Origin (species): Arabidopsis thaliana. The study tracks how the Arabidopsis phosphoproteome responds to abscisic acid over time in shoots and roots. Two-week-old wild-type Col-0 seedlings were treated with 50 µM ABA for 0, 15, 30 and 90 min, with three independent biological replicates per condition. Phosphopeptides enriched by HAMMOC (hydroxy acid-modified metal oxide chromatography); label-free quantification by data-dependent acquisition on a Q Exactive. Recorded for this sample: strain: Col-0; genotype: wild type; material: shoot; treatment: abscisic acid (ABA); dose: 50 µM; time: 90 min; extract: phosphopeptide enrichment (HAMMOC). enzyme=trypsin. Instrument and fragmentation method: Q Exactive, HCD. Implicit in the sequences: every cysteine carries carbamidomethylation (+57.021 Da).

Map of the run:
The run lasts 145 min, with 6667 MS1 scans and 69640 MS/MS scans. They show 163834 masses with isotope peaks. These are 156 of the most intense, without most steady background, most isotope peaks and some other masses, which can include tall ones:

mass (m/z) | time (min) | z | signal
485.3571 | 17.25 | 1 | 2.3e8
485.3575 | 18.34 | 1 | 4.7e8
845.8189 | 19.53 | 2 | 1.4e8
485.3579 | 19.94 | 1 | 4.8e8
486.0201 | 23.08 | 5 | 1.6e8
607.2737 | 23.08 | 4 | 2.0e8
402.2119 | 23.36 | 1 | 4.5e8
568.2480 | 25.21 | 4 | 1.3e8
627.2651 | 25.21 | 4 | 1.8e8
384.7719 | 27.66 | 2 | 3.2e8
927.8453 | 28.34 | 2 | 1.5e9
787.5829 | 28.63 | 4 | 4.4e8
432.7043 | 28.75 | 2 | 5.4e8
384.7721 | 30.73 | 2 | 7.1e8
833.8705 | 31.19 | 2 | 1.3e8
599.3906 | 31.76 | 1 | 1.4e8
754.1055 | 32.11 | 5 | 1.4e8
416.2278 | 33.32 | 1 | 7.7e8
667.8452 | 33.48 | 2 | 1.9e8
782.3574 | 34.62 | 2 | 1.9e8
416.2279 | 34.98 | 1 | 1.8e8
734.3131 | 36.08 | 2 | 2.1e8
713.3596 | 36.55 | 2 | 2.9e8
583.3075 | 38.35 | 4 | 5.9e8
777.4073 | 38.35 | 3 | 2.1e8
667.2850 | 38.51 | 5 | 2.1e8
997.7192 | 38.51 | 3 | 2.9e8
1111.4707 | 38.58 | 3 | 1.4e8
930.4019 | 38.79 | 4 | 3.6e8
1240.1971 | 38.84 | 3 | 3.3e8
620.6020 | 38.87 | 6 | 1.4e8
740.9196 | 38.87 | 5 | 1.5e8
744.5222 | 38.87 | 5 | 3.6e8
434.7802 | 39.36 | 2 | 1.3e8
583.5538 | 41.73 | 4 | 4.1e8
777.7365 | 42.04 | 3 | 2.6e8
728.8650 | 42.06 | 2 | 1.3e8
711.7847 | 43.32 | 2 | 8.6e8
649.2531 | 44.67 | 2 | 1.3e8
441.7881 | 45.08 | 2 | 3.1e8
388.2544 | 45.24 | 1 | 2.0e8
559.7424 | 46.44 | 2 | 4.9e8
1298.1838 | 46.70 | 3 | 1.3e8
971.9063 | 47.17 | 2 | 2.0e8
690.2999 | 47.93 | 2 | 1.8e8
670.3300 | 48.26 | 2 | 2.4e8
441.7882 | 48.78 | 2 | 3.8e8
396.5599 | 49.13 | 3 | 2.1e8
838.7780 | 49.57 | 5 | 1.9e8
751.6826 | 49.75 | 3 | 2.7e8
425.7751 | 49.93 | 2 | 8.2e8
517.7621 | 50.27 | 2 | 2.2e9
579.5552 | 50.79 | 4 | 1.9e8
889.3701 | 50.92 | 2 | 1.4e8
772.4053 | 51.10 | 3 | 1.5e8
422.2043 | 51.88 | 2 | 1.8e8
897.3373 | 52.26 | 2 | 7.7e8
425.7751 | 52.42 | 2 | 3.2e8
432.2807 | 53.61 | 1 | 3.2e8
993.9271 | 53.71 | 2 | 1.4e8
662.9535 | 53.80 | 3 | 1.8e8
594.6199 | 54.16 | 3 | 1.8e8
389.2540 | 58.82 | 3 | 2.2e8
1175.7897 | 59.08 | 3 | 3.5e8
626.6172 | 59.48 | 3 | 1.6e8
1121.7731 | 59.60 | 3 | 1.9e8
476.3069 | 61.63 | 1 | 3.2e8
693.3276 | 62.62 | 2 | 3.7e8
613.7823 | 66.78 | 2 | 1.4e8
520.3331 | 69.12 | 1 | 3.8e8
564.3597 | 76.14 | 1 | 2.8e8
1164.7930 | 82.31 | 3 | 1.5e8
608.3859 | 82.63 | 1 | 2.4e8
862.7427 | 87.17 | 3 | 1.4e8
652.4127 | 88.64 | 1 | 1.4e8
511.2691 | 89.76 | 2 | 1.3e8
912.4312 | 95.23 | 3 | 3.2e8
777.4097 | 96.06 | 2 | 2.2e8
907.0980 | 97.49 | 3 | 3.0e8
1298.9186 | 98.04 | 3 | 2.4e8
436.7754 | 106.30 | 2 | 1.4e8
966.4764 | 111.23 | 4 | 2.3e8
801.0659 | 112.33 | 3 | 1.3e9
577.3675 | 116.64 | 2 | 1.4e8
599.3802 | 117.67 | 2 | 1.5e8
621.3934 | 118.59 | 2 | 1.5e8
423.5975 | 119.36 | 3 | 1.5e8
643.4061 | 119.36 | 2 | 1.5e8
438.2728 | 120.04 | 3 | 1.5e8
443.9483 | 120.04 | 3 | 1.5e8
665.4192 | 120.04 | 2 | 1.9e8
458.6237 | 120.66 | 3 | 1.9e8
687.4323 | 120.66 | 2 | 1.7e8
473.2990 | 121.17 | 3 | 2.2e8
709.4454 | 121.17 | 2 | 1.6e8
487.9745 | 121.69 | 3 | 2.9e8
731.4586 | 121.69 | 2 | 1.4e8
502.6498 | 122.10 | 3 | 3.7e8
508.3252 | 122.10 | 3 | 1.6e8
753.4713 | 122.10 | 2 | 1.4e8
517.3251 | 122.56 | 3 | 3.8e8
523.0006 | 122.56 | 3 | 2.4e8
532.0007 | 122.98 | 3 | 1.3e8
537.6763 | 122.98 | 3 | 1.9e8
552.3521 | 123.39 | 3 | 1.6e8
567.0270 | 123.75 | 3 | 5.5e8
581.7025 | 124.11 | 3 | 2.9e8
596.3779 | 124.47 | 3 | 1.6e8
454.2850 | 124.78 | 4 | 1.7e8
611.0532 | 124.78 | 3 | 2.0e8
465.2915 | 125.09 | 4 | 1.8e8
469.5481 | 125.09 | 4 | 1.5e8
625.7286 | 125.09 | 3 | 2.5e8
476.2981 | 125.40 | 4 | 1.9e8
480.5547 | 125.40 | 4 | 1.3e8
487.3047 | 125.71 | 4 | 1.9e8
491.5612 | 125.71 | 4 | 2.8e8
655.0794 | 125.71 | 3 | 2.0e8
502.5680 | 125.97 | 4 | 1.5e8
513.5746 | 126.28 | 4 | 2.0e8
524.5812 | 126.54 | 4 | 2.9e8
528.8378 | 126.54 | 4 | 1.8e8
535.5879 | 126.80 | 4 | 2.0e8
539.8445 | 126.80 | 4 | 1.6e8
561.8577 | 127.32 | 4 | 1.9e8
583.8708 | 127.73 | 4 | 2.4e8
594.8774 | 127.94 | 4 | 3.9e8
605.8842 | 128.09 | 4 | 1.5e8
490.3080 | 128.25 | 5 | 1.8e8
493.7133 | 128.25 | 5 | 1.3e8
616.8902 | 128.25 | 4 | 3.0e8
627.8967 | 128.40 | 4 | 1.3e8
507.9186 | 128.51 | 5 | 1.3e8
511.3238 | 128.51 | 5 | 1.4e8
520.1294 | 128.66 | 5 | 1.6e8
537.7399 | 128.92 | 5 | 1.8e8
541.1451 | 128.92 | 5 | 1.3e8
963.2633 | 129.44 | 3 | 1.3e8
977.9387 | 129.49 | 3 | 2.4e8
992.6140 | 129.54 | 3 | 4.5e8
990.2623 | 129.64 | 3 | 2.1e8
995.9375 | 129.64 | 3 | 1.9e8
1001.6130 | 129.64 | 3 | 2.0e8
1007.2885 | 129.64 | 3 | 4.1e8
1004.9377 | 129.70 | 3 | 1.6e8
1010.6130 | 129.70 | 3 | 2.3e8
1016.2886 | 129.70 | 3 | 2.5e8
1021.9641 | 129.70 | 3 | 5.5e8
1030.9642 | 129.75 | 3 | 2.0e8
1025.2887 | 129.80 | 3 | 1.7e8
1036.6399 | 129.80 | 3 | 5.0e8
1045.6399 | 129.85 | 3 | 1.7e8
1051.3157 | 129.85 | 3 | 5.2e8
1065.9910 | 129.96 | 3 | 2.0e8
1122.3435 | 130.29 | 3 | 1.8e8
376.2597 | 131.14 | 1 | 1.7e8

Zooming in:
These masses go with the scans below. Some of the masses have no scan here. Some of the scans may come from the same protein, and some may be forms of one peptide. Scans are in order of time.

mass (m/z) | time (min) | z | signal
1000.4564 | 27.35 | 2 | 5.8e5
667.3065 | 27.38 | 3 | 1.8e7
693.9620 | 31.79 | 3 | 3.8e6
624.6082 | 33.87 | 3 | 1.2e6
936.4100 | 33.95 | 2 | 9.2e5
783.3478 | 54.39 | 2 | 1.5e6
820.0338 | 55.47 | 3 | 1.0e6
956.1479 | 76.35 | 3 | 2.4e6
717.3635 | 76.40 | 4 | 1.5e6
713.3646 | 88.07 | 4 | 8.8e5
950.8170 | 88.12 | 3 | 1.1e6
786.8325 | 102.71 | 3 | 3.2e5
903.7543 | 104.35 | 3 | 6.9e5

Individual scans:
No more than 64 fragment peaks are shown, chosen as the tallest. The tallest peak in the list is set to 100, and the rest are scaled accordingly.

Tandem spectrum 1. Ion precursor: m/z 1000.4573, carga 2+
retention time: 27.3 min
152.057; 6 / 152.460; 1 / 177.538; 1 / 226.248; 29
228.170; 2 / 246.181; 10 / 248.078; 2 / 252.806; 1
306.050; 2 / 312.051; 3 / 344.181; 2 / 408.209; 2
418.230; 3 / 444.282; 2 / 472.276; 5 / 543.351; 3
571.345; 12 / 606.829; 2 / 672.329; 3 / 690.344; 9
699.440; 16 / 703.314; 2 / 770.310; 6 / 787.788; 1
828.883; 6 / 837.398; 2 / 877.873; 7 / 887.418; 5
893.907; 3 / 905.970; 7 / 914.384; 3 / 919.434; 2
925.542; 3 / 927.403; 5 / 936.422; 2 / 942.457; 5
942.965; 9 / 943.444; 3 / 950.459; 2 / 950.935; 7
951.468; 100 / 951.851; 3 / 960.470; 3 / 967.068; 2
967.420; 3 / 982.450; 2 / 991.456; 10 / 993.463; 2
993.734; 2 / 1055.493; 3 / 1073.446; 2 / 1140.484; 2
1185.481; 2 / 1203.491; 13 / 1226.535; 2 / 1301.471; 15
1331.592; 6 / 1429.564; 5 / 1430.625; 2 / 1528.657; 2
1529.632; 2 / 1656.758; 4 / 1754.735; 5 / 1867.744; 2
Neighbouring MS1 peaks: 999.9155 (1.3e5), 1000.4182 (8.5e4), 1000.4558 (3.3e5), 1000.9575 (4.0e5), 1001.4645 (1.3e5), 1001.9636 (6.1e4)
Identified fragments:
| m/z | ion |
|---|---|
| 246.181 | y2 |
| 418.230 | y4 |
| 1301.471 | y11 |
| 1429.564 | y12 |
| 472.276 | b4 |
| 571.345 | b5 |
| 699.440 | b6 |
| 925.542 | b8 |
| 1754.735 | b15 |
| 877.873 | b15²⁺ |
| 927.403 | b16²⁺ |
| 228.170 | y2-H2O |
| 344.181 | y3-NH3 |
| 1203.491 | y11-H3PO4 |
| 1331.592 | y12-H3PO4 |
| 887.418 | y16-H3PO4²⁺ |
| 1656.758 | b15-H3PO4 |
| 828.883 | b15-H3PO4²⁺ |
| 444.282 | a4 |
| 543.351 | a5 |
| 951.468 | p-H3PO4²⁺ |
| 991.456 | p-H2O²⁺ |
Rank 1: KTEIVKPESCS(ph)NEGDVK (0.50); alternatively KTEIVKPES(ph)CSNEGDVK (0.45)

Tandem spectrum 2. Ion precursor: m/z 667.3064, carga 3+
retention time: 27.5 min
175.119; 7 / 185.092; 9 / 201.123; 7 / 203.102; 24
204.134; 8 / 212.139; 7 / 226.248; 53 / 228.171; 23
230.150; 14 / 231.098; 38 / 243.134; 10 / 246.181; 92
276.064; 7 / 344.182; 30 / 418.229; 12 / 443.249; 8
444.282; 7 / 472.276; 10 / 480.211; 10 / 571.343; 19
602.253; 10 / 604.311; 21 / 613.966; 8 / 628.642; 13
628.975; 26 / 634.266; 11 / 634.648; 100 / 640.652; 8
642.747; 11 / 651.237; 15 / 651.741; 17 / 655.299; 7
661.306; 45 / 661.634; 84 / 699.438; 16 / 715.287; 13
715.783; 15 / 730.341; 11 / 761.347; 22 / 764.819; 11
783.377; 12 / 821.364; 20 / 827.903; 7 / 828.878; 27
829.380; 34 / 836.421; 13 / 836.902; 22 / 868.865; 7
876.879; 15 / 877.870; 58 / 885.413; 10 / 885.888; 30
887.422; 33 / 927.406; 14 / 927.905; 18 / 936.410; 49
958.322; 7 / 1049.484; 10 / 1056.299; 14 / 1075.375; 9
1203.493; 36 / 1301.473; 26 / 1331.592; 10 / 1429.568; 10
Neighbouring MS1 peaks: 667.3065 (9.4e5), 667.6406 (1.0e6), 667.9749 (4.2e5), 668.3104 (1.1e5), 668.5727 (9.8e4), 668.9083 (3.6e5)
Identified fragments:
| m/z | ion |
|---|---|
| 246.181 | y2 |
| 418.229 | y4 |
| 1075.375 | y9 |
| 1301.473 | y11 |
| 651.237 | y11²⁺ |
| 1429.568 | y12 |
| 715.287 | y12²⁺ |
| 764.819 | y13²⁺ |
| 821.364 | y14²⁺ |
| 885.888 | y15²⁺ |
| 936.410 | y16²⁺ |
| 230.150 | b2 |
| 472.276 | b4 |
| 571.343 | b5 |
| 699.438 | b6 |
| 877.870 | b15²⁺ |
| 927.406 | b16²⁺ |
| 228.171 | y2-H2O |
| 344.182 | y3-NH3 |
| 730.341 | y7-H3PO4 |
| 1203.493 | y11-H3PO4 |
| 602.253 | y11-H3PO4²⁺ |
| 1331.592 | y12-H3PO4 |
| 836.902 | y15-H3PO4²⁺ |
| 876.879 | y15-H2O²⁺ |
| 887.422 | y16-H3PO4²⁺ |
| 212.139 | b2-H2O |
| 828.878 | b15-H3PO4²⁺ |
| 868.865 | b15-H2O²⁺ |
| 444.282 | a4 |
| 634.648 | p-H3PO4³⁺ |
| 661.634 | p-NH3³⁺ |
| 203.102 | int(TE-CO) |
| 231.098 | int(TE) |
| 243.134 | int(EI) |
| 443.249 | int(TEIV) |
| 651.741 | y11²⁺ isotope |
| 715.783 | y12²⁺ isotope |
| 829.380 | b15-H3PO4²⁺ isotope |
| 927.905 | b16²⁺ isotope |
Rank 1: KTEIVKPESCS(ph)NEGDVK (0.80); alternatively KTEIVKPES(ph)CSNEGDVK (0.20)

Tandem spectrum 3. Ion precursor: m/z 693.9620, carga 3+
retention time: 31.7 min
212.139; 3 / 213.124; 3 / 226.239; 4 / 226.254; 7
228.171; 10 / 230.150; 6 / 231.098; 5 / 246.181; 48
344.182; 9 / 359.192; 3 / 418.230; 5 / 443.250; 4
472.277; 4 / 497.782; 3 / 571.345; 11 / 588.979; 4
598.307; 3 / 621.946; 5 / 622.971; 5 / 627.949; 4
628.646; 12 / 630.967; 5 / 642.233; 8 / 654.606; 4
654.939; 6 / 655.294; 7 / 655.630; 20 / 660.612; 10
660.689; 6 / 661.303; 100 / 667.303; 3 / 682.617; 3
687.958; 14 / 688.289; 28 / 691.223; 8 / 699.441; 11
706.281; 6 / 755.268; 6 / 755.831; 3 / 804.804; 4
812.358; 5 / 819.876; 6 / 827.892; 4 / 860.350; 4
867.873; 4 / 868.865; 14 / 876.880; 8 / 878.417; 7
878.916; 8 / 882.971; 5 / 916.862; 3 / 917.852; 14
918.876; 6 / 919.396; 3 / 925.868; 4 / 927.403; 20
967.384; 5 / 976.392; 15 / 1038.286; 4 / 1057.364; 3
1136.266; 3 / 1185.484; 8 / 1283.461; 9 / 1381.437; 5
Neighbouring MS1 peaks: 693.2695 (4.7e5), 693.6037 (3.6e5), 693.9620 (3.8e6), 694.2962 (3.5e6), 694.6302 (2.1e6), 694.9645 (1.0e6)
Identified fragments:
| m/z | ion |
|---|---|
| 246.181 | y2 |
| 418.230 | y4 |
| 1381.437 | y11 |
| 691.223 | y11²⁺ |
| 755.268 | y12²⁺ |
| 804.804 | y13²⁺ |
| 925.868 | y15²⁺ |
| 976.392 | y16²⁺ |
| 230.150 | b2 |
| 359.192 | b3 |
| 472.277 | b4 |
| 571.345 | b5 |
| 699.441 | b6 |
| 917.852 | b15²⁺ |
| 967.384 | b16²⁺ |
| 228.171 | y2-H2O |
| 344.182 | y3-NH3 |
| 1057.364 | y9-H3PO4 |
| 1283.461 | y11-H3PO4 |
| 642.233 | y11-H3PO4²⁺ |
| 706.281 | y12-H3PO4²⁺ |
| 812.358 | y14-H3PO4²⁺ |
| 876.880 | y15-H3PO4²⁺ |
| 916.862 | y15-H2O²⁺ |
| 927.403 | y16-H3PO4²⁺ |
| 212.139 | b2-H2O |
| 213.124 | b2-NH3 |
| 497.782 | b9-H3PO4²⁺ |
| 868.865 | b15-H3PO4²⁺ |
| 687.958 | p-H2O³⁺ |
| 688.289 | p-NH3³⁺ |
| 231.098 | int(TE) |
| 443.250 | int(TEIV) |
Rank 1: KTEIVKPES(ph)CS(ph)NEGDVK (0.99)

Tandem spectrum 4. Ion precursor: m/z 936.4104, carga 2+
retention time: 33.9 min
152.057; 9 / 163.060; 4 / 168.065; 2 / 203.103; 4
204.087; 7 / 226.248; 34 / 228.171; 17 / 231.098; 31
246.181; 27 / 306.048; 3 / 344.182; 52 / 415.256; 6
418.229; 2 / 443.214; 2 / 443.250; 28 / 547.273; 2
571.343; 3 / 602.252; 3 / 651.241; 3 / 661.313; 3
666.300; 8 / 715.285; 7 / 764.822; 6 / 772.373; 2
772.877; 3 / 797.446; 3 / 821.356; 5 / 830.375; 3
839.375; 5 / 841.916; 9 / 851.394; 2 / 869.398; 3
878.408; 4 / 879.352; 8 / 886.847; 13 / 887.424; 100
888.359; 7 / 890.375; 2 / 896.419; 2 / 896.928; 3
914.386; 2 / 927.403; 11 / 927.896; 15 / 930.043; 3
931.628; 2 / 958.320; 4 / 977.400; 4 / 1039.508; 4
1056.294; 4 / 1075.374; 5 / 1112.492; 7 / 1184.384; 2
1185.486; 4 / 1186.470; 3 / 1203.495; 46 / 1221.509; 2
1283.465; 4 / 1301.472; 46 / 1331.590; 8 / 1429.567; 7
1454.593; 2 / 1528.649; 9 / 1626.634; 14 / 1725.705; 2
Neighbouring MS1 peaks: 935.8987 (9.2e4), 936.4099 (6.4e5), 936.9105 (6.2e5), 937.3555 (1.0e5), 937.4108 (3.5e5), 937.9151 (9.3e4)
Against scan 3, the neutral mass is about 208.06 Da lighter. The peaks in common include that scan's y2 and y4. Shifted by that mass, divided by the ion's charge: that scan's y12²⁺ to 651.241 (y11²⁺ here).
Identified fragments:
| m/z | ion |
|---|---|
| 246.181 | y2 |
| 418.229 | y4 |
| 547.273 | y5 |
| 661.313 | y6 |
| 1075.374 | y9 |
| 1301.472 | y11 |
| 651.241 | y11²⁺ |
| 1429.567 | y12 |
| 715.285 | y12²⁺ |
| 764.822 | y13²⁺ |
| 821.356 | y14²⁺ |
| 231.098 | b2 |
| 344.182 | b3 |
| 443.250 | b4 |
| 571.343 | b5 |
| 797.446 | b7 |
| 1454.593 | b12 |
| 1626.634 | b14 |
| 1725.705 | b15 |
| 228.171 | y2-H2O |
| 890.375 | y8-H3PO4 |
| 977.400 | y9-H3PO4 |
| 1203.495 | y11-H3PO4 |
| 1283.465 | y11-H2O |
| 602.252 | y11-H3PO4²⁺ |
| 1331.590 | y12-H3PO4 |
| 666.300 | y12-H3PO4²⁺ |
| 772.373 | y14-H3PO4²⁺ |
| 203.103 | a2 |
| 415.256 | a4 |
| 887.424 | p-H3PO4²⁺ |
| 927.403 | p-H2O²⁺ |
| 927.896 | p-NH3²⁺ |
| 772.877 | y14-H3PO4²⁺ isotope |
Rank 1: TEIVKPESCS(ph)NEGDVK (0.65); alternatively TEIVKPES(ph)CSNEGDVK (0.35)

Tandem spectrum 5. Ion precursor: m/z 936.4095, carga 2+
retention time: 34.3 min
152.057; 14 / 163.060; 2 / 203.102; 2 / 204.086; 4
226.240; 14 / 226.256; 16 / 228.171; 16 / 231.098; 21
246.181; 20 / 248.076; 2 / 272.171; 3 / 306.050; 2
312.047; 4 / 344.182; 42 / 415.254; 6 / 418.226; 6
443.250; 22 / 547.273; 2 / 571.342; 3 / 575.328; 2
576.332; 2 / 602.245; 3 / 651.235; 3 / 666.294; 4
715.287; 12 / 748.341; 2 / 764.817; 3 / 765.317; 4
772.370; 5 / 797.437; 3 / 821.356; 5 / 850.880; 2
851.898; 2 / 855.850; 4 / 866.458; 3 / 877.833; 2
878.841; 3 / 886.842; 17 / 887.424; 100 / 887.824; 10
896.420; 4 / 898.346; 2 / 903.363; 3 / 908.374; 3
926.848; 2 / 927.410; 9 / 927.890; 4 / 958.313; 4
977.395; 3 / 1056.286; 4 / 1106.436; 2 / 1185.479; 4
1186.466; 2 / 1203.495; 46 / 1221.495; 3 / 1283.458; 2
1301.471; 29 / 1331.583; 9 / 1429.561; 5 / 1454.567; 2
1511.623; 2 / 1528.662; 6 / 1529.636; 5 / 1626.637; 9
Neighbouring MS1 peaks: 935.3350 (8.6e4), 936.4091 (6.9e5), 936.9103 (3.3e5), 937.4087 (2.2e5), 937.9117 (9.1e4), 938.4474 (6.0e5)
Against scan 3, the neutral mass is about 208.06 Da lighter. Recurring here: that scan's y2 and y4. Shifted by that mass, divided by the ion's charge: scan 3's y12²⁺ to 651.235 (y11²⁺ here).
Identified fragments:
| m/z | ion |
|---|---|
| 246.181 | y2 |
| 418.226 | y4 |
| 547.273 | y5 |
| 748.341 | y7 |
| 908.374 | y8 |
| 1301.471 | y11 |
| 651.235 | y11²⁺ |
| 1429.561 | y12 |
| 715.287 | y12²⁺ |
| 764.817 | y13²⁺ |
| 821.356 | y14²⁺ |
| 231.098 | b2 |
| 344.182 | b3 |
| 443.250 | b4 |
| 571.342 | b5 |
| 797.437 | b7 |
| 1454.567 | b12 |
| 1511.623 | b13 |
| 1626.637 | b14 |
| 228.171 | y2-H2O |
| 977.395 | y9-H3PO4 |
| 1106.436 | y10-H3PO4 |
| 1203.495 | y11-H3PO4 |
| 1283.458 | y11-H2O |
| 602.245 | y11-H3PO4²⁺ |
| 1331.583 | y12-H3PO4 |
| 666.294 | y12-H3PO4²⁺ |
| 772.370 | y14-H3PO4²⁺ |
| 866.458 | b8-H3PO4 |
| 203.102 | a2 |
| 415.254 | a4 |
| 887.424 | p-H3PO4²⁺ |
| 927.410 | p-H2O²⁺ |
| 927.890 | p-NH3²⁺ |
| 765.317 | y13²⁺ isotope |
Rank 1: TEIVKPES(ph)CSNEGDVK (0.98)

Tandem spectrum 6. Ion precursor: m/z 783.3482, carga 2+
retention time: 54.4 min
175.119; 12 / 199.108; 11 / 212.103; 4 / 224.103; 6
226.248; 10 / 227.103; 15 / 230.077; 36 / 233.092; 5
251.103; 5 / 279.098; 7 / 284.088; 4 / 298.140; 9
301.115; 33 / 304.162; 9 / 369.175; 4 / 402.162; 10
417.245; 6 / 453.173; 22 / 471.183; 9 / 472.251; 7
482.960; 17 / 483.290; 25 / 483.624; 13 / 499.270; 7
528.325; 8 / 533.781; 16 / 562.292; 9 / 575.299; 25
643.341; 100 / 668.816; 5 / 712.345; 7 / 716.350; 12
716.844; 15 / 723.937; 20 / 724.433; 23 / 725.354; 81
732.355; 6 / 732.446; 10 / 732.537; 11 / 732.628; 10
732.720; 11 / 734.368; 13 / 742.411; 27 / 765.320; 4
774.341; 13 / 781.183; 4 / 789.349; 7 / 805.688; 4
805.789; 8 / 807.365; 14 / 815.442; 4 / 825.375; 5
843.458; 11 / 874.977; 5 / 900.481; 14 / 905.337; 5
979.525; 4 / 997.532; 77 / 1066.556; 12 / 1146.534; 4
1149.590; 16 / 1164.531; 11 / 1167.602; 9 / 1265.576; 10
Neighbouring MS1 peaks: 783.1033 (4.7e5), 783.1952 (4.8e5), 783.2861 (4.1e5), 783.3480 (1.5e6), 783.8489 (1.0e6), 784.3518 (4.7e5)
Identified fragments:
| m/z | ion |
|---|---|
| 175.119 | y1 |
| 304.162 | y2 |
| 417.245 | y3 |
| 643.341 | y5 |
| 742.411 | y6 |
| 843.458 | y7 |
| 900.481 | y8 |
| 997.532 | y9 |
| 499.270 | y9²⁺ |
| 1164.531 | y10 |
| 1265.576 | y11 |
| 668.816 | y12²⁺ |
| 230.077 | b2 |
| 301.115 | b3 |
| 402.162 | b4 |
| 979.525 | y9-H2O |
| 1066.556 | y10-H3PO4 |
| 533.781 | y10-H3PO4²⁺ |
| 1167.602 | y11-H3PO4 |
| 284.088 | b3-NH3 |
| 471.183 | b5-H3PO4 |
| 825.375 | b9-H3PO4 |
| 905.337 | b9-H2O |
| 774.341 | p-H2O²⁺ |
| 199.108 | int(PE-CO) |
| 227.103 | int(PE) |
Rank 1: NDATS(ph)PGTVPEIER (0.99)

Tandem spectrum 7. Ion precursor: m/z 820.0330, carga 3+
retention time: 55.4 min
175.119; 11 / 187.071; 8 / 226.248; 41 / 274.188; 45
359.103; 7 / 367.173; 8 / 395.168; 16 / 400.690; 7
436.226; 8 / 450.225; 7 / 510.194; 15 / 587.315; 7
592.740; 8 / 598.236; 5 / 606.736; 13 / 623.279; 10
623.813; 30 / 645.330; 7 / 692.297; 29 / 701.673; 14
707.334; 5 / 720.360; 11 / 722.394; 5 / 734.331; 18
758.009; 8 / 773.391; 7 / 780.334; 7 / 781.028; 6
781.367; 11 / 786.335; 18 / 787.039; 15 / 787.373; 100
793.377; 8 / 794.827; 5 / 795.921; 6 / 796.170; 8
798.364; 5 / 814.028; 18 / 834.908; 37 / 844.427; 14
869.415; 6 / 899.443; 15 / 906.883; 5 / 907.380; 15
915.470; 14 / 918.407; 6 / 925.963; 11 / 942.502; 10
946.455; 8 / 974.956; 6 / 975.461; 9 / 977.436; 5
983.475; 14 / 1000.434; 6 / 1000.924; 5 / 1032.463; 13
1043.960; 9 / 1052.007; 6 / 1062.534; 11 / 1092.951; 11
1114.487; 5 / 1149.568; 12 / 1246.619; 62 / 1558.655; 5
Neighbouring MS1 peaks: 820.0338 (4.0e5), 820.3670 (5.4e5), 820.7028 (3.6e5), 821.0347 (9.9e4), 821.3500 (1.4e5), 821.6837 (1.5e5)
Identified fragments:
| m/z | ion |
|---|---|
| 175.119 | y1 |
| 274.188 | y2 |
| 645.330 | y5 |
| 773.391 | y6 |
| 844.427 | y7 |
| 915.470 | y8 |
| 1062.534 | y9 |
| 1149.568 | y10 |
| 1246.619 | y11 |
| 623.813 | y11²⁺ |
| 834.908 | y15²⁺ |
| 918.407 | y16²⁺ |
| 974.956 | y17²⁺ |
| 1032.463 | y18²⁺ |
| 734.331 | y19³⁺ |
| 758.009 | y20³⁺ |
| 187.071 | b2 |
| 395.168 | b4 |
| 510.194 | b5 |
| 623.279 | b6 |
| 606.736 | b11²⁺ |
| 907.380 | b17²⁺ |
| 1092.951 | b20²⁺ |
| 869.415 | y16-H3PO4²⁺ |
| 925.963 | y17-H3PO4²⁺ |
| 983.475 | y18-H3PO4²⁺ |
| 1052.007 | y19-H3PO4²⁺ |
| 692.297 | b7-H3PO4 |
| 977.436 | b10-H3PO4 |
| 1114.487 | b11-H3PO4 |
| 1043.960 | b20-H3PO4²⁺ |
| 367.173 | a4 |
| 787.373 | p-H3PO4³⁺ |
| 814.028 | p-H2O³⁺ |
| 975.461 | y17²⁺ isotope |
Rank 1: DAAHDLS(ph)PTSHPSFAAQQQDVR (0.99)

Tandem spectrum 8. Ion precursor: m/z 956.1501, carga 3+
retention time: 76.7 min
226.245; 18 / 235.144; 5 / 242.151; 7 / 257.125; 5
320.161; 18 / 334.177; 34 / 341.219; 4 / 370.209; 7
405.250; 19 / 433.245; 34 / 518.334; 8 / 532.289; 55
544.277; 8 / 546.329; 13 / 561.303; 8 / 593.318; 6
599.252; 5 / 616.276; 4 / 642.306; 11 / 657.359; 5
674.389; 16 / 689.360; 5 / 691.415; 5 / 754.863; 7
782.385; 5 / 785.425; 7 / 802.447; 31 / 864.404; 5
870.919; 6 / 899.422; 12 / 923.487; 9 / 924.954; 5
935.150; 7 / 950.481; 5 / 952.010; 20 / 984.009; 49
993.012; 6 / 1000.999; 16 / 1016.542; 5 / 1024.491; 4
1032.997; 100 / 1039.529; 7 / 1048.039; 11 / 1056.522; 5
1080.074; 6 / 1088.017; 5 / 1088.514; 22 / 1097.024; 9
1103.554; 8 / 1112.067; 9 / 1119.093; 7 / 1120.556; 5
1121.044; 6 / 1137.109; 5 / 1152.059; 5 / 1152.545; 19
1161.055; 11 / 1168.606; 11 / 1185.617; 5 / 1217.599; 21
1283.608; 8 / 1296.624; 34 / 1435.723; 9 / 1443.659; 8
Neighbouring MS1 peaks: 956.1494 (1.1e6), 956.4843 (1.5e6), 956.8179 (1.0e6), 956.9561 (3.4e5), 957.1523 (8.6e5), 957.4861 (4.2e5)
Identified fragments:
| m/z | ion |
|---|---|
| 532.289 | y4 |
| 1283.608 | y10 |
| 642.306 | y10²⁺ |
| 754.863 | y12²⁺ |
| 899.422 | y15²⁺ |
| 1032.997 | y18²⁺ |
| 1097.024 | y19²⁺ |
| 1161.055 | y20²⁺ |
| 1217.599 | y21²⁺ |
| 334.177 | b3 |
| 433.245 | b4 |
| 546.329 | b5 |
| 674.389 | b6 |
| 802.447 | b7 |
| 593.318 | y10-H3PO4²⁺ |
| 984.009 | y18-H3PO4²⁺ |
| 1000.999 | y18-CH4SO²⁺ |
| 1024.491 | y18-NH3²⁺ |
| 1048.039 | y19-H3PO4²⁺ |
| 1088.017 | y19-H2O²⁺ |
| 1088.514 | y19-NH3²⁺ |
| 1112.067 | y20-H3PO4²⁺ |
| 1152.059 | y20-H2O²⁺ |
| 1152.545 | y20-NH3²⁺ |
| 1168.606 | y21-H3PO4²⁺ |
| 657.359 | b6-NH3 |
| 785.425 | b7-NH3 |
| 1119.093 | b21-H3PO4²⁺ |
| 405.250 | a4 |
| 518.334 | a5 |
| 923.487 | p-H3PO4³⁺ |
| 242.151 | int(LQ) |
| 257.125 | int(QQ) |
| 320.161 | int(GYV) |
| 341.219 | int(VLQ) |
| 370.209 | int(LQQ) |
Rank 1: IGYVLQQPGLAAM(ox)PQPPPRHS(ph)PPYR (0.90)

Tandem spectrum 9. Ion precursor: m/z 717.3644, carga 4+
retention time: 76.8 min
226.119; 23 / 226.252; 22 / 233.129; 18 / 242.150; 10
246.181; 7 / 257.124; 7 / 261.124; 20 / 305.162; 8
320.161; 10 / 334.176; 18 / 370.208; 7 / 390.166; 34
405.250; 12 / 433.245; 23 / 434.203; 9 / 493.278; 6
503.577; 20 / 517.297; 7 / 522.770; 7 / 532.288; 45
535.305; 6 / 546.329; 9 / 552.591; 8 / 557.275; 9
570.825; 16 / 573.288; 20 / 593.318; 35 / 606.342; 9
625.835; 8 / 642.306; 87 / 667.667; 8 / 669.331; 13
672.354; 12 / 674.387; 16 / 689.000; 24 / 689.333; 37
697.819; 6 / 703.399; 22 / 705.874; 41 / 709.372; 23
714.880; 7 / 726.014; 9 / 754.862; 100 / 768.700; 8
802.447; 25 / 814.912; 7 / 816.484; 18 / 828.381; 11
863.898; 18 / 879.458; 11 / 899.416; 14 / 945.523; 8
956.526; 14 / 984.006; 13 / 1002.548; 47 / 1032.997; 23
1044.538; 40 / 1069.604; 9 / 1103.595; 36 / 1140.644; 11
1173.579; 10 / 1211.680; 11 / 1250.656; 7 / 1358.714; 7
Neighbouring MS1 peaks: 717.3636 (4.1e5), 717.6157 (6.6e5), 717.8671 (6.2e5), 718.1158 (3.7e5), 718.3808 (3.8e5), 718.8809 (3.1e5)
The same neutral mass as scan 8, at another charge and at about the same time. The peaks in common include scan 8's b5, b6, b7, y4, y10²⁺, y12²⁺, y15²⁺ and y18²⁺.
Identified fragments:
| m/z | ion |
|---|---|
| 532.288 | y4 |
| 642.306 | y10²⁺ |
| 754.862 | y12²⁺ |
| 503.577 | y12³⁺ |
| 828.381 | y13²⁺ |
| 552.591 | y13³⁺ |
| 863.898 | y14²⁺ |
| 899.416 | y15²⁺ |
| 1032.997 | y18²⁺ |
| 689.000 | y18³⁺ |
| 334.176 | b3 |
| 433.245 | b4 |
| 546.329 | b5 |
| 674.387 | b6 |
| 802.447 | b7 |
| 956.526 | b9 |
| 1069.604 | b10 |
| 1140.644 | b11 |
| 1211.680 | b12 |
| 1358.714 | b13 |
| 593.318 | y10-H3PO4²⁺ |
| 697.819 | y11-NH3²⁺ |
| 705.874 | y12-H3PO4²⁺ |
| 814.912 | y14-H3PO4²⁺ |
| 984.006 | y18-H3PO4²⁺ |
| 405.250 | a4 |
| 226.119 | int(QP) |
| 233.129 | int(PY-CO) |
| 242.150 | int(LQ) |
| 257.124 | int(QQ) |
| 261.124 | int(PY) |
| 320.161 | int(GYV) |
| 370.208 | int(LQQ) |
| 557.275 | int(PGLAAM(ox)) |
| 689.333 | y18³⁺ isotope |
Rank 1: IGYVLQQPGLAAM(ox)PQPPPRHS(ph)PPYR (0.99)

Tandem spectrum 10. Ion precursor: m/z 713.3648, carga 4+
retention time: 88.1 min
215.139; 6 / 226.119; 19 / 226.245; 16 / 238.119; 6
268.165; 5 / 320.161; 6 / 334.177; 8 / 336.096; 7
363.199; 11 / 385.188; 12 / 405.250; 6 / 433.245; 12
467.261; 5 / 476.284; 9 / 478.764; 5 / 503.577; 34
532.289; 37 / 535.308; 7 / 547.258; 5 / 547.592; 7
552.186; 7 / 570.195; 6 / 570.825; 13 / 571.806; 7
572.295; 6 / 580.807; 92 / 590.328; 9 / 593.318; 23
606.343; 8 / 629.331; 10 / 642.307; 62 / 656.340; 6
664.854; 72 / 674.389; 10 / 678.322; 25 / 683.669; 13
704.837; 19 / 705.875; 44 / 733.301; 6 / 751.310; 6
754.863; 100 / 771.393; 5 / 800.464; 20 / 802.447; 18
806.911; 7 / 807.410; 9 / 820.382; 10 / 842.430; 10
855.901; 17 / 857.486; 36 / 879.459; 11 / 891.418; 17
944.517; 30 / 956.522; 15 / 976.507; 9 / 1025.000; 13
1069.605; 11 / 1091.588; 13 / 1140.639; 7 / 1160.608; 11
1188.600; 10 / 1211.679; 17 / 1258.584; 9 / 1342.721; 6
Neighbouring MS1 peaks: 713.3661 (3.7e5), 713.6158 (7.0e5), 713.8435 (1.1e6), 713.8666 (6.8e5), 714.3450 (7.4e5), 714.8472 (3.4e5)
Against scan 8, the neutral mass is about 16.00 Da lighter. The peaks in common include scan 8's b3, b4, b6, b7, y4, y10²⁺ and y12²⁺. Moved by the same mass, divided by the ion's charge: that scan's y15²⁺ to 891.418, y18²⁺ to 1025.000.
Identified fragments:
| m/z | ion |
|---|---|
| 532.289 | y4 |
| 642.307 | y10²⁺ |
| 754.863 | y12²⁺ |
| 503.577 | y12³⁺ |
| 820.382 | y13²⁺ |
| 547.258 | y13³⁺ |
| 855.901 | y14²⁺ |
| 891.418 | y15²⁺ |
| 1025.000 | y18²⁺ |
| 683.669 | y18³⁺ |
| 334.177 | b3 |
| 433.245 | b4 |
| 674.389 | b6 |
| 802.447 | b7 |
| 956.522 | b9 |
| 1069.605 | b10 |
| 1140.639 | b11 |
| 1211.679 | b12 |
| 1342.721 | b13 |
| 593.318 | y10-H3PO4²⁺ |
| 705.875 | y12-H3PO4²⁺ |
| 771.393 | y13-H3PO4²⁺ |
| 806.911 | y14-H3PO4²⁺ |
| 842.430 | y15-H3PO4²⁺ |
| 1160.608 | y21-H3PO4²⁺ |
| 405.250 | a4 |
| 226.119 | int(QP) |
| 268.165 | int(PGL) |
| 320.161 | int(GYV) |
| 467.261 | int(LQQP) |
| 547.592 | y13³⁺ isotope |
| 807.410 | y14-H3PO4²⁺ isotope |
Rank 1: IGYVLQQPGLAAMPQPPPRHS(ph)PPYR (0.90)

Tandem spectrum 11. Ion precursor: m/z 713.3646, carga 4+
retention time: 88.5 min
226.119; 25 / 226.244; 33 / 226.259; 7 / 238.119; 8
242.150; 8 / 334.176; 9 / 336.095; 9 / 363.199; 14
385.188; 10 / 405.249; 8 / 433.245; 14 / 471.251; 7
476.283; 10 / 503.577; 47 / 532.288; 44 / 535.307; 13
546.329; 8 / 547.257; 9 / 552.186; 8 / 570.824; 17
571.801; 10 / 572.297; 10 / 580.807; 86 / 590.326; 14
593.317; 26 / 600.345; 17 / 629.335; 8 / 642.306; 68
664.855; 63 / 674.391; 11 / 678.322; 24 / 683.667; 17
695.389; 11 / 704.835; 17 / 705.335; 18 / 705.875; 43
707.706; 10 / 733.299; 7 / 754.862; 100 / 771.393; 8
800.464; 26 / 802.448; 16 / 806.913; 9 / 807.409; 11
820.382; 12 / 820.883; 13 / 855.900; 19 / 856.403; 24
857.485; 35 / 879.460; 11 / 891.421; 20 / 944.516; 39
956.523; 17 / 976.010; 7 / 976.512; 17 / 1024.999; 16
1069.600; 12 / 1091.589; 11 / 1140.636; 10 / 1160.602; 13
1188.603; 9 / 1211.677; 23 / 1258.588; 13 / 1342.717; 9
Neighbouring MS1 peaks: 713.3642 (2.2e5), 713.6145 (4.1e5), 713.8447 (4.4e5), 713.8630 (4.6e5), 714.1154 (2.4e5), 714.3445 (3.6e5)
The same precursor as scan 10 and at about the same time. Recurring here: scan 10's y12²⁺, y12³⁺, y13²⁺, y13³⁺, y14²⁺, y15²⁺, y18²⁺ and y18³⁺.
Identified fragments:
| m/z | ion |
|---|---|
| 532.288 | y4 |
| 642.306 | y10²⁺ |
| 754.862 | y12²⁺ |
| 503.577 | y12³⁺ |
| 820.382 | y13²⁺ |
| 547.257 | y13³⁺ |
| 855.900 | y14²⁺ |
| 891.421 | y15²⁺ |
| 1024.999 | y18²⁺ |
| 683.667 | y18³⁺ |
| 334.176 | b3 |
| 433.245 | b4 |
| 546.329 | b5 |
| 674.391 | b6 |
| 802.448 | b7 |
| 956.523 | b9 |
| 1069.600 | b10 |
| 1140.636 | b11 |
| 1211.677 | b12 |
| 1342.717 | b13 |
| 593.317 | y10-H3PO4²⁺ |
| 705.875 | y12-H3PO4²⁺ |
| 771.393 | y13-H3PO4²⁺ |
| 806.913 | y14-H3PO4²⁺ |
| 976.010 | y18-H3PO4²⁺ |
| 1160.602 | y21-H3PO4²⁺ |
| 405.249 | a4 |
| 226.119 | int(QP) |
| 242.150 | int(LQ) |
| 807.409 | y14-H3PO4²⁺ isotope |
| 820.883 | y13²⁺ isotope |
| 856.403 | y14²⁺ isotope |
| 976.512 | y18-H3PO4²⁺ isotope |
Rank 1: IGYVLQQPGLAAMPQPPPRHS(ph)PPYR (0.99)

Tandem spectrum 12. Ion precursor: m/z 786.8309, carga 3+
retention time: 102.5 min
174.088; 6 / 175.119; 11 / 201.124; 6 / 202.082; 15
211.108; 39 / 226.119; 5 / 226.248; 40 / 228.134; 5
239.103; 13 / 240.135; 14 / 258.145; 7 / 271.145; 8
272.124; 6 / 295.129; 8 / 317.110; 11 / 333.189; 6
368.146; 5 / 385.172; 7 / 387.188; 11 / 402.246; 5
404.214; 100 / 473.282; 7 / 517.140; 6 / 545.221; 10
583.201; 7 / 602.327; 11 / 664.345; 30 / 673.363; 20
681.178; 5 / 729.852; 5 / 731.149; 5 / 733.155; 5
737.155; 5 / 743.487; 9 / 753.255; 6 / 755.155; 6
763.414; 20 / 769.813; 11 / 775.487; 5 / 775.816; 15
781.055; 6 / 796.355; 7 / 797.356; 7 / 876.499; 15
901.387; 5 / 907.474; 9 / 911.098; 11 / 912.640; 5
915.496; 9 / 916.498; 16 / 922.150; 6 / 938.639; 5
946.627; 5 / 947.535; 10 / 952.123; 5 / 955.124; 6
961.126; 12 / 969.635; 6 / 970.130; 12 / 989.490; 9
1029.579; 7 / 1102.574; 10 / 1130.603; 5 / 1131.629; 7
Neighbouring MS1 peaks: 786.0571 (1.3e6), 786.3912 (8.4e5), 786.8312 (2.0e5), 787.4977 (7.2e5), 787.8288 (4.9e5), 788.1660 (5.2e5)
Identified fragments: nothing assigned
Rank 1: not identified
Some peaks fit a peptide that may have been co-isolated: NSDIDPQEAQQTLEIAEANLR, charge 3, m/z 785.72; its peaks: y1 175.119, b2 202.082, b3 317.110, y3 402.246, y4 473.282, b5 545.221, y5 602.327, y6 673.363

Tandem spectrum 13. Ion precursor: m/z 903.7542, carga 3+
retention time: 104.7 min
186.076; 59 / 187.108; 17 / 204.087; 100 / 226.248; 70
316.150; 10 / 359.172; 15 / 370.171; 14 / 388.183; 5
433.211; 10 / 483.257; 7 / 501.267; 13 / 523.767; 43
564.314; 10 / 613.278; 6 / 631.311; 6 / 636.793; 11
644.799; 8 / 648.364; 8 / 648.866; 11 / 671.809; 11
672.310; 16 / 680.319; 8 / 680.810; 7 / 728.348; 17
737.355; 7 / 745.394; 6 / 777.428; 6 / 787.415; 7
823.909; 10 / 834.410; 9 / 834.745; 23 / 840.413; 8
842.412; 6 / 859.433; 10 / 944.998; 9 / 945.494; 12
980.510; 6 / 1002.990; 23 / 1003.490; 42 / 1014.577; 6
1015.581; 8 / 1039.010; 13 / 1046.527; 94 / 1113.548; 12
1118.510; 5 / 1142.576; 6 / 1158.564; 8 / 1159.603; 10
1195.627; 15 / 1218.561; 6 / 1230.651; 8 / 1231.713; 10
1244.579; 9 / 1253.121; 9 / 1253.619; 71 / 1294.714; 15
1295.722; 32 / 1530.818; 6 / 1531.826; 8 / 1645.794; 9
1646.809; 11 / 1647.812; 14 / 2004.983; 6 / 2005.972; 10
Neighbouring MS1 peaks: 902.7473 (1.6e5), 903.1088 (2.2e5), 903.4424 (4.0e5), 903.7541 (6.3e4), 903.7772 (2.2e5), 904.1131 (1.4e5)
Identified fragments:
| m/z | ion |
|---|---|
| 564.314 | y4 |
| 859.433 | y7 |
| 1159.603 | y10 |
| 1646.809 | y14 |
| 823.909 | y14²⁺ |
| 842.412 | y7-NH3 |
| 1142.576 | y10-NH3 |
| 1647.812 | y14 isotope |
Rank 1: EPT(ph)IPSIDEEMLNSGRHSAFELR picked at isotope +1 (0.40); alternatively EPTIPS(ph)IDEEMLNSGRHSAFELR picked at isotope +1 (0.20); alternatively another sequence or form (0.40)

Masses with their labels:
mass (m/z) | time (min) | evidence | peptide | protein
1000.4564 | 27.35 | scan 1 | KTEIVKPESCS(ph)NEGDVK (site uncertain) | Uncharacterized protein (A0A178UYG5)
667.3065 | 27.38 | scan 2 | KTEIVKPESCS(ph)NEGDVK (site uncertain) | Uncharacterized protein (A0A178UYG5)
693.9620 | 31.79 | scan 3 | KTEIVKPES(ph)CS(ph)NEGDVK | Uncharacterized protein (A0A178UYG5)
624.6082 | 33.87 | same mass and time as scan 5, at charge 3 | TEIVKPES(ph)CSNEGDVK | Uncharacterized protein (A0A178UYG5)
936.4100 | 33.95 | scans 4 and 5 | TEIVKPES(ph)CSNEGDVK | Uncharacterized protein (A0A178UYG5)
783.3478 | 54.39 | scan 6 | NDATS(ph)PGTVPEIER | SYN3
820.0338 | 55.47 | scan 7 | DAAHDLS(ph)PTSHPSFAAQQQDVR | SYN3
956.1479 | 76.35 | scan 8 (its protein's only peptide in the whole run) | IGYVLQQPGLAAM(ox)PQPPPRHS(ph)PPYR | RRM domain-containing protein (A0A5S9XK88) (rests on one peptide)
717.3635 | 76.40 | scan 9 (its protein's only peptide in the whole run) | IGYVLQQPGLAAM(ox)PQPPPRHS(ph)PPYR | RRM domain-containing protein (A0A5S9XK88) (rests on one peptide)
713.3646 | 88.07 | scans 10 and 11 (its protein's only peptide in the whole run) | IGYVLQQPGLAAMPQPPPRHS(ph)PPYR | RRM domain-containing protein (A0A5S9XK88) (rests on one peptide)
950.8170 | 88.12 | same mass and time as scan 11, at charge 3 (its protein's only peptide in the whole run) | IGYVLQQPGLAAMPQPPPRHS(ph)PPYR | RRM domain-containing protein (A0A5S9XK88) (rests on one peptide)
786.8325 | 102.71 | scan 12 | unassigned | -
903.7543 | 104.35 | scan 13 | EPT(ph)IPSIDEEMLNSGRHSAFELR picked at isotope +1 (only a guess) | SYN3, if the peptide is right

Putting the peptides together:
- Scans 1, 2, 3, 4 and 5: 2 peptides of Uncharacterized protein (AXX17_At4g22610, A0A178UYG5). These scans cover residues 159-175 of its 220 residues.
- Scans 6 and 7: 2 peptides of Sister chromatid cohesion 1 protein 3 (SYN3, Q9FQ19). These scans cover residues 242-255 and 258-279 of its 693 residues. Scan 13 may belong here too.